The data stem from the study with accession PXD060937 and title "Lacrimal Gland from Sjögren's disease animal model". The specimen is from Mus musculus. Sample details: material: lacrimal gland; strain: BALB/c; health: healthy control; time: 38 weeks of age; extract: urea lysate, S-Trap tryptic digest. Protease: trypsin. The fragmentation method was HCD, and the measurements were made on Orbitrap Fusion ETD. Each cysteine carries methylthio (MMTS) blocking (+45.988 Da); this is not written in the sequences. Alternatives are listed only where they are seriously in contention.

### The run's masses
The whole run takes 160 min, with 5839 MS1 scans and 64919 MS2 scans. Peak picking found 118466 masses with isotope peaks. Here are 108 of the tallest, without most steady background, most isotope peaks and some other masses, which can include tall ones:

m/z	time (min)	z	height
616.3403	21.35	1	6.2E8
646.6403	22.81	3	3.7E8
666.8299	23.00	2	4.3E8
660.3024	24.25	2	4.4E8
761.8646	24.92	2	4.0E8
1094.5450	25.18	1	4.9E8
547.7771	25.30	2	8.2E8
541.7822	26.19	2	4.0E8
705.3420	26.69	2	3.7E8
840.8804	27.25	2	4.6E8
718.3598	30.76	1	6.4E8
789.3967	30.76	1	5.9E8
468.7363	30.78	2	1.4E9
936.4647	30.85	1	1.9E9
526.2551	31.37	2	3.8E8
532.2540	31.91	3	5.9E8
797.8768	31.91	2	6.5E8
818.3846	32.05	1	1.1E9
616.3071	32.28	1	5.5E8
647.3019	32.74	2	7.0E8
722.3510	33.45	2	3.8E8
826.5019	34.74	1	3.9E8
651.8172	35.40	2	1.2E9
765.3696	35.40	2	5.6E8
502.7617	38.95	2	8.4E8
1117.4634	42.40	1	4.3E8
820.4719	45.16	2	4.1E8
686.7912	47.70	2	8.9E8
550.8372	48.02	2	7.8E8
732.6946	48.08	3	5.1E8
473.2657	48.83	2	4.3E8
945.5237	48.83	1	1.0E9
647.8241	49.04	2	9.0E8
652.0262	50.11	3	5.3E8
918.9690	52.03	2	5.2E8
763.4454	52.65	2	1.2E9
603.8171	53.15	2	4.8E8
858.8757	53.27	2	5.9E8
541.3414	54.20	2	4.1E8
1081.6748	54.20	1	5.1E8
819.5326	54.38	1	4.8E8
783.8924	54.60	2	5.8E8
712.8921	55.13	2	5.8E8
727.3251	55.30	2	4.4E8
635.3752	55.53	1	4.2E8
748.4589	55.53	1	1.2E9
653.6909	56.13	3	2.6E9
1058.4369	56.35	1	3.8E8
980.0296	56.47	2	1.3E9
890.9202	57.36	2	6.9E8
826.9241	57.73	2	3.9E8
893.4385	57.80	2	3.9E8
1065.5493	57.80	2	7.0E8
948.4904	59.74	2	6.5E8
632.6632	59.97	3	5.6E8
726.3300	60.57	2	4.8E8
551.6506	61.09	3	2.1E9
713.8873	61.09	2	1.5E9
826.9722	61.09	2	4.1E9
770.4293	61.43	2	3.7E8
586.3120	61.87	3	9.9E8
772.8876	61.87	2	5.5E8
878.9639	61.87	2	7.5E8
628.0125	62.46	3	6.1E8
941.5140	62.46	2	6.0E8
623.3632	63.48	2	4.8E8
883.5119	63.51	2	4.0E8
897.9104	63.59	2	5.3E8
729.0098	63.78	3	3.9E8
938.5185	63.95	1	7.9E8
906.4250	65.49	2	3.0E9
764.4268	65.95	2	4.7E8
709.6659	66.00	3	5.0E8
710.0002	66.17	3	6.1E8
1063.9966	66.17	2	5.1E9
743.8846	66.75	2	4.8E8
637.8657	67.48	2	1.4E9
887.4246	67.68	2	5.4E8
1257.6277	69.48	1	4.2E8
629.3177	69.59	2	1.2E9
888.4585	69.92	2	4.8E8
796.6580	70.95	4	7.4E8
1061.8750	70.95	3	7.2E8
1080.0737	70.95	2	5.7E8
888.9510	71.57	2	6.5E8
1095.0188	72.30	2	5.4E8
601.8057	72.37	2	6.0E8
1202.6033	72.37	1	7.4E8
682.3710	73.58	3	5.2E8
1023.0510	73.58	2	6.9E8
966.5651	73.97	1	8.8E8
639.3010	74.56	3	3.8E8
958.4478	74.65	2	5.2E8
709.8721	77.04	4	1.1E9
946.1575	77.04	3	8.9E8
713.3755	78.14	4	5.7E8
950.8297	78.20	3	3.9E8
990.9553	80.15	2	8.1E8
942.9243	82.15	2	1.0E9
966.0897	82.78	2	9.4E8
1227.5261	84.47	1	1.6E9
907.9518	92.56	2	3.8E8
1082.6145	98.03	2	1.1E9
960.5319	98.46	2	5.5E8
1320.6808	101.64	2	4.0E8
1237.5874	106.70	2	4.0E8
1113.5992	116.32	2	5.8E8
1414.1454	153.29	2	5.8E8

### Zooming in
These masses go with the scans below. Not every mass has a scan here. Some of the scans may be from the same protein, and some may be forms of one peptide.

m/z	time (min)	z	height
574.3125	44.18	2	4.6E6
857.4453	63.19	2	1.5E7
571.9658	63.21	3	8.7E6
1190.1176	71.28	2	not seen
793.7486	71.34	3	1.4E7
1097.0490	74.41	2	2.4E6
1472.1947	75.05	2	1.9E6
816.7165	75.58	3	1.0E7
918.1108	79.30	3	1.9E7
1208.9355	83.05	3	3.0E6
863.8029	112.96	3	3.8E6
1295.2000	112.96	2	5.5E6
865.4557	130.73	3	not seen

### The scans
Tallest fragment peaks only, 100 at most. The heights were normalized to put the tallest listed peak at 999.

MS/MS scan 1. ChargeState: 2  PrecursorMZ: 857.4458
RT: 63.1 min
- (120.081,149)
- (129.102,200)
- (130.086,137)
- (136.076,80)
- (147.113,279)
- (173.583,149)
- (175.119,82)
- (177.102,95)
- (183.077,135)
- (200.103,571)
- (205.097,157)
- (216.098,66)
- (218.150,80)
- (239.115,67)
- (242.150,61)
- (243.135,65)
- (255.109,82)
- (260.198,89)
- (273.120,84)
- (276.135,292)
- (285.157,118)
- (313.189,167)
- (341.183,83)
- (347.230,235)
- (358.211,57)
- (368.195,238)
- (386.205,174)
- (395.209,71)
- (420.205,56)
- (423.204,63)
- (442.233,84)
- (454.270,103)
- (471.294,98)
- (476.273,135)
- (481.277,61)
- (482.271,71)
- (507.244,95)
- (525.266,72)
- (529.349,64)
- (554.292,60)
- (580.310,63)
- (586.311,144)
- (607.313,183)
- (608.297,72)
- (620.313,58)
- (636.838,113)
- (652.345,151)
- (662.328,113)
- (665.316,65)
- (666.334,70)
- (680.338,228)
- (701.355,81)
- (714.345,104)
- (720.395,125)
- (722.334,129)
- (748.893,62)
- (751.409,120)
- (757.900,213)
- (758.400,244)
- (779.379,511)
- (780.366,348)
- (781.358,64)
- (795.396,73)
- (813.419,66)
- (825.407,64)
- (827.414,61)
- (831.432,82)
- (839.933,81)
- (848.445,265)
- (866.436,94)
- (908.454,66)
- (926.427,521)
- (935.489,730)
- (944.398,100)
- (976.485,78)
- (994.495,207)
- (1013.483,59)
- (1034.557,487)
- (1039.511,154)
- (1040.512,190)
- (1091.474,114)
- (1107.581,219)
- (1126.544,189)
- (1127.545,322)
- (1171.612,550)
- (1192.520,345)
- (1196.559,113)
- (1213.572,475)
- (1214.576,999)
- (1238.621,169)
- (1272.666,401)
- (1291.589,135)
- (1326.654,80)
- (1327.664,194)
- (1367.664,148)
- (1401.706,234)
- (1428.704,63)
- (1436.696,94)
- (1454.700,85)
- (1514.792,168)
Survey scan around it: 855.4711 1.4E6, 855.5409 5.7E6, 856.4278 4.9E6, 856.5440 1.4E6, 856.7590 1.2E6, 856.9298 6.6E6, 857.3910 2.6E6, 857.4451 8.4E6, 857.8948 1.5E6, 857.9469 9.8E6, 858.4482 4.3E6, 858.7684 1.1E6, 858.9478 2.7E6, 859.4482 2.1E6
Peak identities:
147.113 y1
260.198 y2
347.230 y3
476.273 y4
607.313 y5
720.395 y6
935.489 y8
1034.557 y9
1171.612 y10
586.311 y10(2+)
1272.666 y11
636.838 y11(2+)
1401.706 y12
701.355 y12(2+)
1514.792 y13
757.900 y13(2+)
200.103 b2
313.189 b3
442.233 b4
680.338 b6
866.436 b8
994.495 b9
1107.581 b10
554.292 b10(2+)
1238.621 b11
1367.664 b12
1454.700 b13
129.102 y1-H2O
130.086 y1-NH3
831.432 y7-NH3
748.893 y13-H2O(2+)
813.419 y14-NH3(2+)
183.077 b2-NH3
525.266 b5-H2O
662.328 b6-H2O
976.485 b9-H2O
1436.696 b13-H2O
652.345 a6
216.098 internal SQ
239.115 internal TH
242.150 internal QL
243.135 internal LE
758.400 y13(2+) M+1
Top hit: AQLETHVSQLMESLK - 99%
Likely co-fragmented peptide: LGNTISSLFGGGTSSDAK, charge 2, m/z 856.43; its peaks: y2 218.150, b3 285.157, b4 386.205, y5 507.244, y8 722.334, y10 926.427, y11 1039.511, y12 1126.544, y13 1213.572, y14 1326.654

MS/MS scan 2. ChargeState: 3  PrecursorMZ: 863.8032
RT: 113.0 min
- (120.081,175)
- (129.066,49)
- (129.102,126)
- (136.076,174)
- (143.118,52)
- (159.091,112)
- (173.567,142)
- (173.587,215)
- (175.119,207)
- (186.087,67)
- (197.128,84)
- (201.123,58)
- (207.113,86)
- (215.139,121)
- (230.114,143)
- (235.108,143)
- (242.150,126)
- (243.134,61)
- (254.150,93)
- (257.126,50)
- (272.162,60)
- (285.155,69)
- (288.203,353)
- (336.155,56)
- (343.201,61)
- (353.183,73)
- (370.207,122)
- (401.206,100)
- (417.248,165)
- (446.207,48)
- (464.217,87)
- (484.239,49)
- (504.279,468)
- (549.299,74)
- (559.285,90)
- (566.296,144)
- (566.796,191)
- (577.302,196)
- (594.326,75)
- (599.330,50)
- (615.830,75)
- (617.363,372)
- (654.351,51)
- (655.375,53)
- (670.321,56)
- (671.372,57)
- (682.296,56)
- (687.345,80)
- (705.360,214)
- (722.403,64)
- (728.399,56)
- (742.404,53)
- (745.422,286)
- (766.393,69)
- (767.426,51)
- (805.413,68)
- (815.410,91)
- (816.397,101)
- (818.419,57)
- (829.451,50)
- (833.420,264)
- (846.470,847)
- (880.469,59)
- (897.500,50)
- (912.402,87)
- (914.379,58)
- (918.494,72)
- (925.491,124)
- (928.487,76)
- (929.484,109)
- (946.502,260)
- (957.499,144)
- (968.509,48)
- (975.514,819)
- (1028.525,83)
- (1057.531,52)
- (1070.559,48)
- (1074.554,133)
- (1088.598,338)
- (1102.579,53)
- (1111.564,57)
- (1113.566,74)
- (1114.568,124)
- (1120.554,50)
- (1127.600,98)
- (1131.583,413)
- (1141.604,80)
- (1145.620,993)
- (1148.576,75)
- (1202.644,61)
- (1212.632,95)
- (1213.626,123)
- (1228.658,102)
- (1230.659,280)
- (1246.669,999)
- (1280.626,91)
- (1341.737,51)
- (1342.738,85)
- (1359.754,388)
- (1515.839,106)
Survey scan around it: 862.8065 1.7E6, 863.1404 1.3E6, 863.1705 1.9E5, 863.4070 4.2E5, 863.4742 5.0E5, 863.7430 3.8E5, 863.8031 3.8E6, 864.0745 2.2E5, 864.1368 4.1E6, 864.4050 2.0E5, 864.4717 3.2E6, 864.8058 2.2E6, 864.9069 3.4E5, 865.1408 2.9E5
Peak identities:
175.119 y1
288.203 y2
417.248 y3
504.279 y4
617.363 y5
745.422 y6
846.470 y7
975.514 y8
1088.598 y9
1145.620 y10
1246.669 y11
1359.754 y12
1515.839 y14
235.108 b2
336.155 b3
464.217 b4
577.302 b5
705.360 b6
833.420 b7
946.502 b8
1074.554 b9
1131.583 b10
1230.659 b11
728.399 y6-NH3
829.451 y7-NH3
957.499 y8-H2O
1127.600 y10-H2O
1228.658 y11-H2O
1341.737 y12-H2O
671.372 y12-H2O(2+)
446.207 b4-H2O
559.285 b5-H2O
687.345 b6-H2O
815.410 b7-H2O
816.397 b7-NH3
928.487 b8-H2O
929.484 b8-NH3
1057.531 b9-NH3
1113.566 b10-H2O
1212.632 b11-H2O
1213.626 b11-NH3
207.113 a2
186.087 internal QG
197.128 internal IT-H2O
201.123 internal LS
215.139 internal IT
230.114 internal TQ
242.150 internal QL
243.134 internal LE
254.150 internal ITG-H2O
257.126 internal QQ
272.162 internal ITG
285.155 internal QGV
343.201 internal TQL
370.207 internal QLQ
401.206 internal TGLE
136.076 immonium Y
Top hit: YATQLQQIQGVITGLETQLSELR - 99%

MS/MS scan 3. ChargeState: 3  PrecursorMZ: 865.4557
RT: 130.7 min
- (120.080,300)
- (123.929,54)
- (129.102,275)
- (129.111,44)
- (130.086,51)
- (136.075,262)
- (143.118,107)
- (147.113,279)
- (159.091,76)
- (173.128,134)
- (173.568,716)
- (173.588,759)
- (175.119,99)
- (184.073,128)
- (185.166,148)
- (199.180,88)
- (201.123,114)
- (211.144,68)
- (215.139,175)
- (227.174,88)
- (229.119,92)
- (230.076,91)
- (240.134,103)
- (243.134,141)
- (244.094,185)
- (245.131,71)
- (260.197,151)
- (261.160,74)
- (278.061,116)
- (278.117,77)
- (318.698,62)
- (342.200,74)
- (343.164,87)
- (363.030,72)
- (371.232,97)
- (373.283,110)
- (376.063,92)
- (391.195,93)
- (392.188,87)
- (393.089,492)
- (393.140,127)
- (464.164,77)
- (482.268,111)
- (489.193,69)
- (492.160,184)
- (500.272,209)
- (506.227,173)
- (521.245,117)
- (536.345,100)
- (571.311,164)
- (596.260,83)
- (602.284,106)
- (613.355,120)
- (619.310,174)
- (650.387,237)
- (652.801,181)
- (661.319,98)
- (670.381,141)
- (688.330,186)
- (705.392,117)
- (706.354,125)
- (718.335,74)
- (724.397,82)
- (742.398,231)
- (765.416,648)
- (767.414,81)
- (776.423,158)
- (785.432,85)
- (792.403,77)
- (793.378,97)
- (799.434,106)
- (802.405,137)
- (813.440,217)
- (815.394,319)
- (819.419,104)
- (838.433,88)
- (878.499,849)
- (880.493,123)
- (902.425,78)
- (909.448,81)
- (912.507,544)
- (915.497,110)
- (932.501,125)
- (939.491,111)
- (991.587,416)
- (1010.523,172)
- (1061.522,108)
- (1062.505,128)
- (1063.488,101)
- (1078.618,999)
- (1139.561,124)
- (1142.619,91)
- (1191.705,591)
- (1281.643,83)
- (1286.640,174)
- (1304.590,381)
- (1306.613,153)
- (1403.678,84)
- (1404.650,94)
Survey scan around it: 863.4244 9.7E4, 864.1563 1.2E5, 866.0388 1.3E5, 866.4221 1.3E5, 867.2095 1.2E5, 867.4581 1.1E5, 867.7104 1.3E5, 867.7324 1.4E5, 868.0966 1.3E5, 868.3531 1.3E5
Peak identities:
147.113 y1
260.197 y2
373.283 y3
536.345 y4
650.387 y5
765.416 y6
878.499 y7
991.587 y8
1078.618 y9
1191.705 y10
243.134 b2
371.232 b3
500.272 b4
613.355 b5
742.398 b6
813.440 b7
912.507 b8
1304.590 b11
652.801 b11(2+)
1403.678 b12
802.405 b14(2+)
129.102 y1-H2O
130.086 y1-NH3
482.268 b4-H2O
724.397 b6-H2O
793.378 b14-H2O(2+)
215.139 a2
173.128 internal LS-CO
199.180 internal LL-CO
201.123 internal LS
227.174 internal LL
229.119 internal LD
230.076 internal DN
244.094 internal QD
278.061 internal CQ
342.200 internal LLD
343.164 internal QDV
393.089 internal CQD
393.140 internal DNY
492.160 internal VCQD
506.227 internal LDNY
136.075 immonium Y
Top hit: IEKELEAVCQDVLSLLDNYLIK - 99%

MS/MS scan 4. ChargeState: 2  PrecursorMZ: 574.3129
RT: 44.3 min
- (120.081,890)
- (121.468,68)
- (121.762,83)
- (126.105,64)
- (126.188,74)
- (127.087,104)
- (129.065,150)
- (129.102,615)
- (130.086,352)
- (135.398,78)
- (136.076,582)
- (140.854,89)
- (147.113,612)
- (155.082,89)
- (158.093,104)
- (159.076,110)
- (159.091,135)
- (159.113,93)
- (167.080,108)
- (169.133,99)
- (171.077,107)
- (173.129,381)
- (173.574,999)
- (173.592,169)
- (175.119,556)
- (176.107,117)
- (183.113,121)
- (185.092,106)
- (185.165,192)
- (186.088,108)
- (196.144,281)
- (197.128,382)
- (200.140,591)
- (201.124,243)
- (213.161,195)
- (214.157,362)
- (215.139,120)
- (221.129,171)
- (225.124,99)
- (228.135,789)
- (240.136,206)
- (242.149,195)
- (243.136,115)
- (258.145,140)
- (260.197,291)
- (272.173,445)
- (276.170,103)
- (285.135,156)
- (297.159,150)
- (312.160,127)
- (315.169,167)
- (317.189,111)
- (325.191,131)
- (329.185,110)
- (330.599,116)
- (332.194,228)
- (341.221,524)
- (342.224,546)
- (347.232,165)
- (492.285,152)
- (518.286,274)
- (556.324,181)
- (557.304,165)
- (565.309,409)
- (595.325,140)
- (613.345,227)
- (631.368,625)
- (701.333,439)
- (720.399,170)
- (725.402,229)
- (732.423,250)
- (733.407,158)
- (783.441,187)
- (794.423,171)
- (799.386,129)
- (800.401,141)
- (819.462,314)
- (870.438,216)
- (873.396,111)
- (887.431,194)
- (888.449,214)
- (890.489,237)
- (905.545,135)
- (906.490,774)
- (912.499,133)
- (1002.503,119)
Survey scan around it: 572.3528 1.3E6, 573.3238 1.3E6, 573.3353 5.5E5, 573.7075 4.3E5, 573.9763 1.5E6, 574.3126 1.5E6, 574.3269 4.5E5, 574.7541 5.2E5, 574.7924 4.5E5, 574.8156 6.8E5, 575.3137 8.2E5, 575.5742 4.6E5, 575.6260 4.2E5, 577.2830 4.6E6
Peak identities:
147.113 y1
260.197 y2
518.286 y4
631.368 y5
732.423 y6
819.462 y7
906.490 y8
242.149 b2
329.185 b3
888.449 b8
129.102 y1-H2O
130.086 y1-NH3
613.345 y5-H2O
225.124 b2-NH3
312.160 b3-NH3
870.438 b8-H2O
214.157 a2
565.309 precursor-H2O(2+)
Top hit: QLSSTIEELK - 99%

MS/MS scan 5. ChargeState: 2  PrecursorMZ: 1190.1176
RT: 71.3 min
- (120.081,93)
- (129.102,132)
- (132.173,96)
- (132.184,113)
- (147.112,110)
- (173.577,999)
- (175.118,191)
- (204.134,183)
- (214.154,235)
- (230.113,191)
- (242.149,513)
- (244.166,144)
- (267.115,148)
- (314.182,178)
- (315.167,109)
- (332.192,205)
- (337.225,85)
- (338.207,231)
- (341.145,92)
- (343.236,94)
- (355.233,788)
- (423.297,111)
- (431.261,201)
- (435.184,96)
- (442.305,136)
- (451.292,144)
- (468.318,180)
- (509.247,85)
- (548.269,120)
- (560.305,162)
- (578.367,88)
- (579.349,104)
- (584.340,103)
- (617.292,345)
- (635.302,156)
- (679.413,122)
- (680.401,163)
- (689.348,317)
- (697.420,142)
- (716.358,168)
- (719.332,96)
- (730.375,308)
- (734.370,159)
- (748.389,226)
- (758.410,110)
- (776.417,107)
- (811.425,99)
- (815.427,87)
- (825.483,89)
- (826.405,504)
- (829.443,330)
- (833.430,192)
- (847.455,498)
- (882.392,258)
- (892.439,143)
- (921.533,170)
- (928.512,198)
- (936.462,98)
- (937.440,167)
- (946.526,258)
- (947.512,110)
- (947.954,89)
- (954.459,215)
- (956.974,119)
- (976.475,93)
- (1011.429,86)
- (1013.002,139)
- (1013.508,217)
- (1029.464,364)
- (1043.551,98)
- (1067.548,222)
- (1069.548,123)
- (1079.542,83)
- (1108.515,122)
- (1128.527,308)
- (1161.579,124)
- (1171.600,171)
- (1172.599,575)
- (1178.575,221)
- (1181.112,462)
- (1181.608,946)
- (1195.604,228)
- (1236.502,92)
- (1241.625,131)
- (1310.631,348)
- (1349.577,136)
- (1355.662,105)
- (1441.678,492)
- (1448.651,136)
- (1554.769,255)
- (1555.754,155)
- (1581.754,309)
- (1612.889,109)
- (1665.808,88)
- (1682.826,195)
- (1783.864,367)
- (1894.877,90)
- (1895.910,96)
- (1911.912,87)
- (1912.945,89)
Peak identities:
147.112 y1
204.134 y2
332.192 y3
431.261 y4
560.305 y5
689.348 y6
826.405 y7
954.459 y8
1067.548 y9
1195.604 y10
1310.631 y11
1441.678 y12
1554.769 y13
1682.826 y14
1783.864 y15
892.439 y15(2+)
1911.912 y16
1013.002 y17(2+)
1069.548 y18(2+)
242.149 b2
355.233 b3
468.318 b4
697.420 b6
825.483 b7
129.102 y1-H2O
314.182 y3-H2O
315.167 y3-NH3
936.462 y8-H2O
937.440 y8-NH3
1178.575 y10-NH3
1665.808 y14-NH3
1894.877 y16-NH3
947.954 y16-NH3(2+)
337.225 b3-H2O
338.207 b3-NH3
451.292 b4-NH3
578.367 b5-H2O
579.349 b5-NH3
679.413 b6-H2O
680.401 b6-NH3
921.533 b8-NH3
1079.542 b18-H2O(2+)
214.154 a2
1181.112 precursor-H2O(2+)
1181.608 precursor-NH3(2+)
230.113 internal QT
1013.508 y17(2+) M+1
Top hit: QLLLQTQLMDQLQHEEVQGK - 99%

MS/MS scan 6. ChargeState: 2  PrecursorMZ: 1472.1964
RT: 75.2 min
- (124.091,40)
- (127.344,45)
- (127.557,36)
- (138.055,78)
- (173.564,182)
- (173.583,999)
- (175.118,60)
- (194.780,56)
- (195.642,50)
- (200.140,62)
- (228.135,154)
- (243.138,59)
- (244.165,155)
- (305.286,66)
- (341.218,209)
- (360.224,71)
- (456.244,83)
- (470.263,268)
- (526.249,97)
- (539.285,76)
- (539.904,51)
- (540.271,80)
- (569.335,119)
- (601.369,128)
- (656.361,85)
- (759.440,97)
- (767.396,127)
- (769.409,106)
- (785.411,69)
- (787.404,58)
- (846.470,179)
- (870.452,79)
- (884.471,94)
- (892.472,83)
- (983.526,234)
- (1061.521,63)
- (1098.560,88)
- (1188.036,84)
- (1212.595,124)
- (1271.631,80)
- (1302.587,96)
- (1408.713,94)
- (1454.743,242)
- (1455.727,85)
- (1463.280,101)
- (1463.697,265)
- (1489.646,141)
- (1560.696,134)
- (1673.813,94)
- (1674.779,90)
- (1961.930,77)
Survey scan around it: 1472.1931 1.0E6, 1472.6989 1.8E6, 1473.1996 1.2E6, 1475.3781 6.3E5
Peak identities:
360.224 y3
601.369 y5
759.440 y7
846.470 y8
983.526 y9
1098.560 y10
1212.595 y11
1489.646 y13
1560.696 y14
1188.036 y21(2+)
228.135 b2
341.218 b3
470.263 b4
569.335 b5
656.361 b6
785.411 b7
884.471 b8
1454.743 b13
767.396 b7-H2O
200.140 a2
1463.697 precursor-NH3(2+)
Top hit: NLLEVSEVEQELACQNDHSSALQNVK - 99%

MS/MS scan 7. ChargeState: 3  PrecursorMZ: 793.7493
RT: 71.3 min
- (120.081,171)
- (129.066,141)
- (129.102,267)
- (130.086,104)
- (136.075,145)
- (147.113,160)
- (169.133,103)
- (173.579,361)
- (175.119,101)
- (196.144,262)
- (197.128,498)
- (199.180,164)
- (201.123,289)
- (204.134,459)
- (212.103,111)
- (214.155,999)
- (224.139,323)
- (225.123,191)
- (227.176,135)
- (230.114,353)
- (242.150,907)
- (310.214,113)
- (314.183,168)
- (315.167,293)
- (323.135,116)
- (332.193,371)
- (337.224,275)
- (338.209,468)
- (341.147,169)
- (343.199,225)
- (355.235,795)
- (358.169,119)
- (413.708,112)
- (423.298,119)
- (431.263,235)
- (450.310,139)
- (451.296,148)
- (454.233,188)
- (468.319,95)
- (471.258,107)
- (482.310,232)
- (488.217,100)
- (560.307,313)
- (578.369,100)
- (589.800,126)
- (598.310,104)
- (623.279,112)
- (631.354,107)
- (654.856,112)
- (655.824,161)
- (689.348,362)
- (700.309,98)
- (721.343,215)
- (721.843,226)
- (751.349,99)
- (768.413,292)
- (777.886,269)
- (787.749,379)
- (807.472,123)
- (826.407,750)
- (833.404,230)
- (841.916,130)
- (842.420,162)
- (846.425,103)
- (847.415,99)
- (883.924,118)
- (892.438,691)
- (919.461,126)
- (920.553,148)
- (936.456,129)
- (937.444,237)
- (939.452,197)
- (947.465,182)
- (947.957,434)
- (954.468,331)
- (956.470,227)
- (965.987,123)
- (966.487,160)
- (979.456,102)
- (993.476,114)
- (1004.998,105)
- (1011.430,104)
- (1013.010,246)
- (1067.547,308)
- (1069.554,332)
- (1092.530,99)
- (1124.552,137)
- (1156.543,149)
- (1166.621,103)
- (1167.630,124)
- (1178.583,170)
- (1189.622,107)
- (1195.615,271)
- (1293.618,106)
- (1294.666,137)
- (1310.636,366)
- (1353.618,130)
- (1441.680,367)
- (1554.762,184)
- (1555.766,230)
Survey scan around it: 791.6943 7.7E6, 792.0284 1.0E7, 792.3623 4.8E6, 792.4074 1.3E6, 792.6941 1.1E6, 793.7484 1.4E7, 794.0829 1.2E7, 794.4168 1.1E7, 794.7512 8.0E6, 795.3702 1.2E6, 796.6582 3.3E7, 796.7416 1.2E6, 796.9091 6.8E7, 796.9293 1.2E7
Same neutral mass as scan 5, at another charge and at about the same time. Shared peaks include scan 5's y9, y10, y11, y12, y13, y15(2+), y17(2+) and y18(2+).
Peak identities:
147.113 y1
204.134 y2
332.193 y3
431.263 y4
560.307 y5
689.348 y6
826.407 y7
413.708 y7(2+)
954.468 y8
1067.547 y9
1195.615 y10
598.310 y10(2+)
1310.636 y11
655.824 y11(2+)
1441.680 y12
721.343 y12(2+)
1554.762 y13
777.886 y13(2+)
841.916 y14(2+)
892.438 y15(2+)
956.470 y16(2+)
1013.010 y17(2+)
1069.554 y18(2+)
242.150 b2
355.235 b3
468.319 b4
129.102 y1-H2O
130.086 y1-NH3
314.183 y3-H2O
315.167 y3-NH3
936.456 y8-H2O
937.444 y8-NH3
1178.583 y10-NH3
589.800 y10-NH3(2+)
1293.618 y11-NH3
833.404 y14-NH3(2+)
883.924 y15-NH3(2+)
947.465 y16-H2O(2+)
947.957 y16-NH3(2+)
224.139 b2-H2O
225.123 b2-NH3
337.224 b3-H2O
338.209 b3-NH3
450.310 b4-H2O
451.296 b4-NH3
578.369 b5-H2O
807.472 b7-H2O
920.553 b8-H2O
1166.621 b10-H2O
965.987 b16-H2O(2+)
966.487 b16-NH3(2+)
214.155 a2
787.749 precursor-H2O(3+)
199.180 internal LL-CO
212.103 internal QT-H2O
227.176 internal LL
230.114 internal QT
343.199 internal LQT
471.258 internal LQTQ
488.217 internal QLMD
721.843 y12(2+) M+1
842.420 y14(2+) M+1
1167.630 b10-H2O M+1
1555.766 y13 M+1
Top hit: QLLLQTQLMDQLQHEEVQGK - 99%

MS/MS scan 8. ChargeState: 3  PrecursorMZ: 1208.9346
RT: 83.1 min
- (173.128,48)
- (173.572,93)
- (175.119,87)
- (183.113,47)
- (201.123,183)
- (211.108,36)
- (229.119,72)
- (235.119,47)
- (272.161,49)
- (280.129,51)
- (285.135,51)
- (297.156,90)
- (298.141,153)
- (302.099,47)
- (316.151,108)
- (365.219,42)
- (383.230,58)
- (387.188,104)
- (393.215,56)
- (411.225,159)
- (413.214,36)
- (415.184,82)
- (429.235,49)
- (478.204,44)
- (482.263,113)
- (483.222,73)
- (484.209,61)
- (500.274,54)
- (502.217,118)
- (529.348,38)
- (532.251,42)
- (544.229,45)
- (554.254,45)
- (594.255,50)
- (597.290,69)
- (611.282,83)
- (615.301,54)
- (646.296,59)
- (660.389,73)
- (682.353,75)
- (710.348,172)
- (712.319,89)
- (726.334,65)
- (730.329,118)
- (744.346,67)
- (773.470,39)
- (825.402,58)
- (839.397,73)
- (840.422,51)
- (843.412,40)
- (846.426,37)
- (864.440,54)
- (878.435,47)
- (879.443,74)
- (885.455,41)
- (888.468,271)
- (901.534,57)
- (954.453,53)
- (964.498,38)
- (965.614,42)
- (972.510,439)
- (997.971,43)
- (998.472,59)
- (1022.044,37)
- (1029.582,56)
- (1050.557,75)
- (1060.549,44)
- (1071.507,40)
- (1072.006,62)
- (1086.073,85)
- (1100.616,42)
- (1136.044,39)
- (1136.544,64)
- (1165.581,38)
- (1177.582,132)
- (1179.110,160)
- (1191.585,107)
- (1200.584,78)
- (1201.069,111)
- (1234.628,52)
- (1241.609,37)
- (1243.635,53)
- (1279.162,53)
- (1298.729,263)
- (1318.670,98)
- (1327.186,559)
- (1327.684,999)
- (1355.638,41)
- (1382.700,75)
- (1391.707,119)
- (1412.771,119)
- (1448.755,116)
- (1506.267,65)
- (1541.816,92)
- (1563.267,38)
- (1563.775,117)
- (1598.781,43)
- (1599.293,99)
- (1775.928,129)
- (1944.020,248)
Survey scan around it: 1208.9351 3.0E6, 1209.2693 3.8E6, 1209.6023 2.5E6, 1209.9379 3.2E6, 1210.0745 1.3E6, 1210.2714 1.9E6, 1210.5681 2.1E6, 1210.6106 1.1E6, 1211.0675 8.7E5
Peak identities:
175.119 y1
529.348 y4
660.389 y5
773.470 y6
901.534 y7
1029.582 y8
1100.616 y9
1298.729 y11
1412.771 y12
1541.816 y13
1775.928 y15
888.468 y15(2+)
1944.020 y17
972.510 y17(2+)
1022.044 y18(2+)
1050.557 y19(2+)
1086.073 y20(2+)
1179.110 y22(2+)
1327.186 y25(2+)
1391.707 y26(2+)
1563.267 y29(2+)
1598.781 y30(2+)
229.119 b2
316.151 b3
429.235 b4
500.274 b5
615.301 b6
730.329 b7
843.412 b8
1234.628 y23-NH3(2+)
1318.670 y25-NH3(2+)
1382.700 y26-H2O(2+)
211.108 b2-H2O
298.141 b3-H2O
411.225 b4-H2O
482.263 b5-H2O
597.290 b6-H2O
712.319 b7-H2O
825.402 b8-H2O
954.453 b9-H2O
201.123 a2
235.119 internal PH
272.161 internal SLA
297.156 internal PAQ
302.099 internal ADD
365.219 internal VPAP
387.188 internal SLAD
415.184 internal LADD
478.204 internal PHEN
483.222 internal PAQGE
532.251 internal PAPHE
646.296 internal PAPHEN
1327.684 y25(2+) M+1
1563.775 y29(2+) M+1
1599.293 y30(2+) M+1
Top hit: EVSLADDIEPAQGEAGVPAPHENPTAQQIMQLLR - 99%

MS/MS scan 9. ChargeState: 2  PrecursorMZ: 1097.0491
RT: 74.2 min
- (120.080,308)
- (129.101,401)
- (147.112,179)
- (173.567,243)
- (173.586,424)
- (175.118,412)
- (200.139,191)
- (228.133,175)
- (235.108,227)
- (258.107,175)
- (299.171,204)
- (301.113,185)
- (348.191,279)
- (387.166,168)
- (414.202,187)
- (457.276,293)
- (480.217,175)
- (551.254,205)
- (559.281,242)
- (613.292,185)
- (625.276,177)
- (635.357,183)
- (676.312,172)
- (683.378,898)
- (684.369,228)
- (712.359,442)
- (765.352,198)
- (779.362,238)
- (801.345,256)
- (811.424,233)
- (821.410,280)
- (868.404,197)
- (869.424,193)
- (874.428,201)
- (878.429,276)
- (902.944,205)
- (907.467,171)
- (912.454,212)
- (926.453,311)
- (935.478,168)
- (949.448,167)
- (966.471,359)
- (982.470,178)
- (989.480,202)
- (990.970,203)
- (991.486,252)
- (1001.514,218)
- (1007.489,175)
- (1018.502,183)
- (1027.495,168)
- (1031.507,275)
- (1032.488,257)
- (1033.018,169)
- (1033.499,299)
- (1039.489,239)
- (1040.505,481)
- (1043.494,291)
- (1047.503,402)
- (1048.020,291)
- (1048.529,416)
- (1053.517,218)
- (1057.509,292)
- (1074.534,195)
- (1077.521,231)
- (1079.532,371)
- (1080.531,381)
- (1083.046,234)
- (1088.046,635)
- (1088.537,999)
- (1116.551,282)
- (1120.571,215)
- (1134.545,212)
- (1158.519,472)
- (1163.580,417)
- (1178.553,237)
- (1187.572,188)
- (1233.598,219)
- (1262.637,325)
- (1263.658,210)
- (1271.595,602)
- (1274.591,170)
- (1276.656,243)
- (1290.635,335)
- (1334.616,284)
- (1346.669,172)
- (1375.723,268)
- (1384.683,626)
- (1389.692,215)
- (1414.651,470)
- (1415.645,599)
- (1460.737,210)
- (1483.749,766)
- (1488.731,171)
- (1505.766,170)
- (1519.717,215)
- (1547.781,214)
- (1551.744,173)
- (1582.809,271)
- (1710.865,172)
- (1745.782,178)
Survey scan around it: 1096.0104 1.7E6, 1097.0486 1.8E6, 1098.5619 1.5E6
Peak identities: -
Top hit: unassigned

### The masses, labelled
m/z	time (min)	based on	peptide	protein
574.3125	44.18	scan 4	QLSSTIEELK	Golga2
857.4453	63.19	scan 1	AQLETHVSQLMESLK	Golga2
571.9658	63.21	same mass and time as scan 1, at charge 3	AQLETHVSQLMESLK	Golga2
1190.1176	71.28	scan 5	QLLLQTQLMDQLQHEEVQGK	Golga2
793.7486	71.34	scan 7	QLLLQTQLMDQLQHEEVQGK	Golga2
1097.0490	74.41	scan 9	no label	-
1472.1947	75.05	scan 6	NLLEVSEVEQELACQNDHSSALQNVK	Vps45
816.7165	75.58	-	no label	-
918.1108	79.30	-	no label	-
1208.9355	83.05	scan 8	EVSLADDIEPAQGEAGVPAPHENPTAQQIMQLLR	Golga2
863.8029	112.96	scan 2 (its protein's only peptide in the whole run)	YATQLQQIQGVITGLETQLSELR	Krt15 (or a close relative), a contaminant (rests on one peptide)
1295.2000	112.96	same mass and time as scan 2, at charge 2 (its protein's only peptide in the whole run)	YATQLQQIQGVITGLETQLSELR	Krt15 (or a close relative), a contaminant (rests on one peptide)
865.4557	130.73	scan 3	IEKELEAVCQDVLSLLDNYLIK	Ywhag

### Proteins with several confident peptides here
- Scans 1, 4, 5, 7 and 8: 4 peptides of Golgin subfamily A member 2 (Golga2, Q921M4). These scans cover residues 175-184, 373-387, 646-665 and 932-965 of its 999 residues.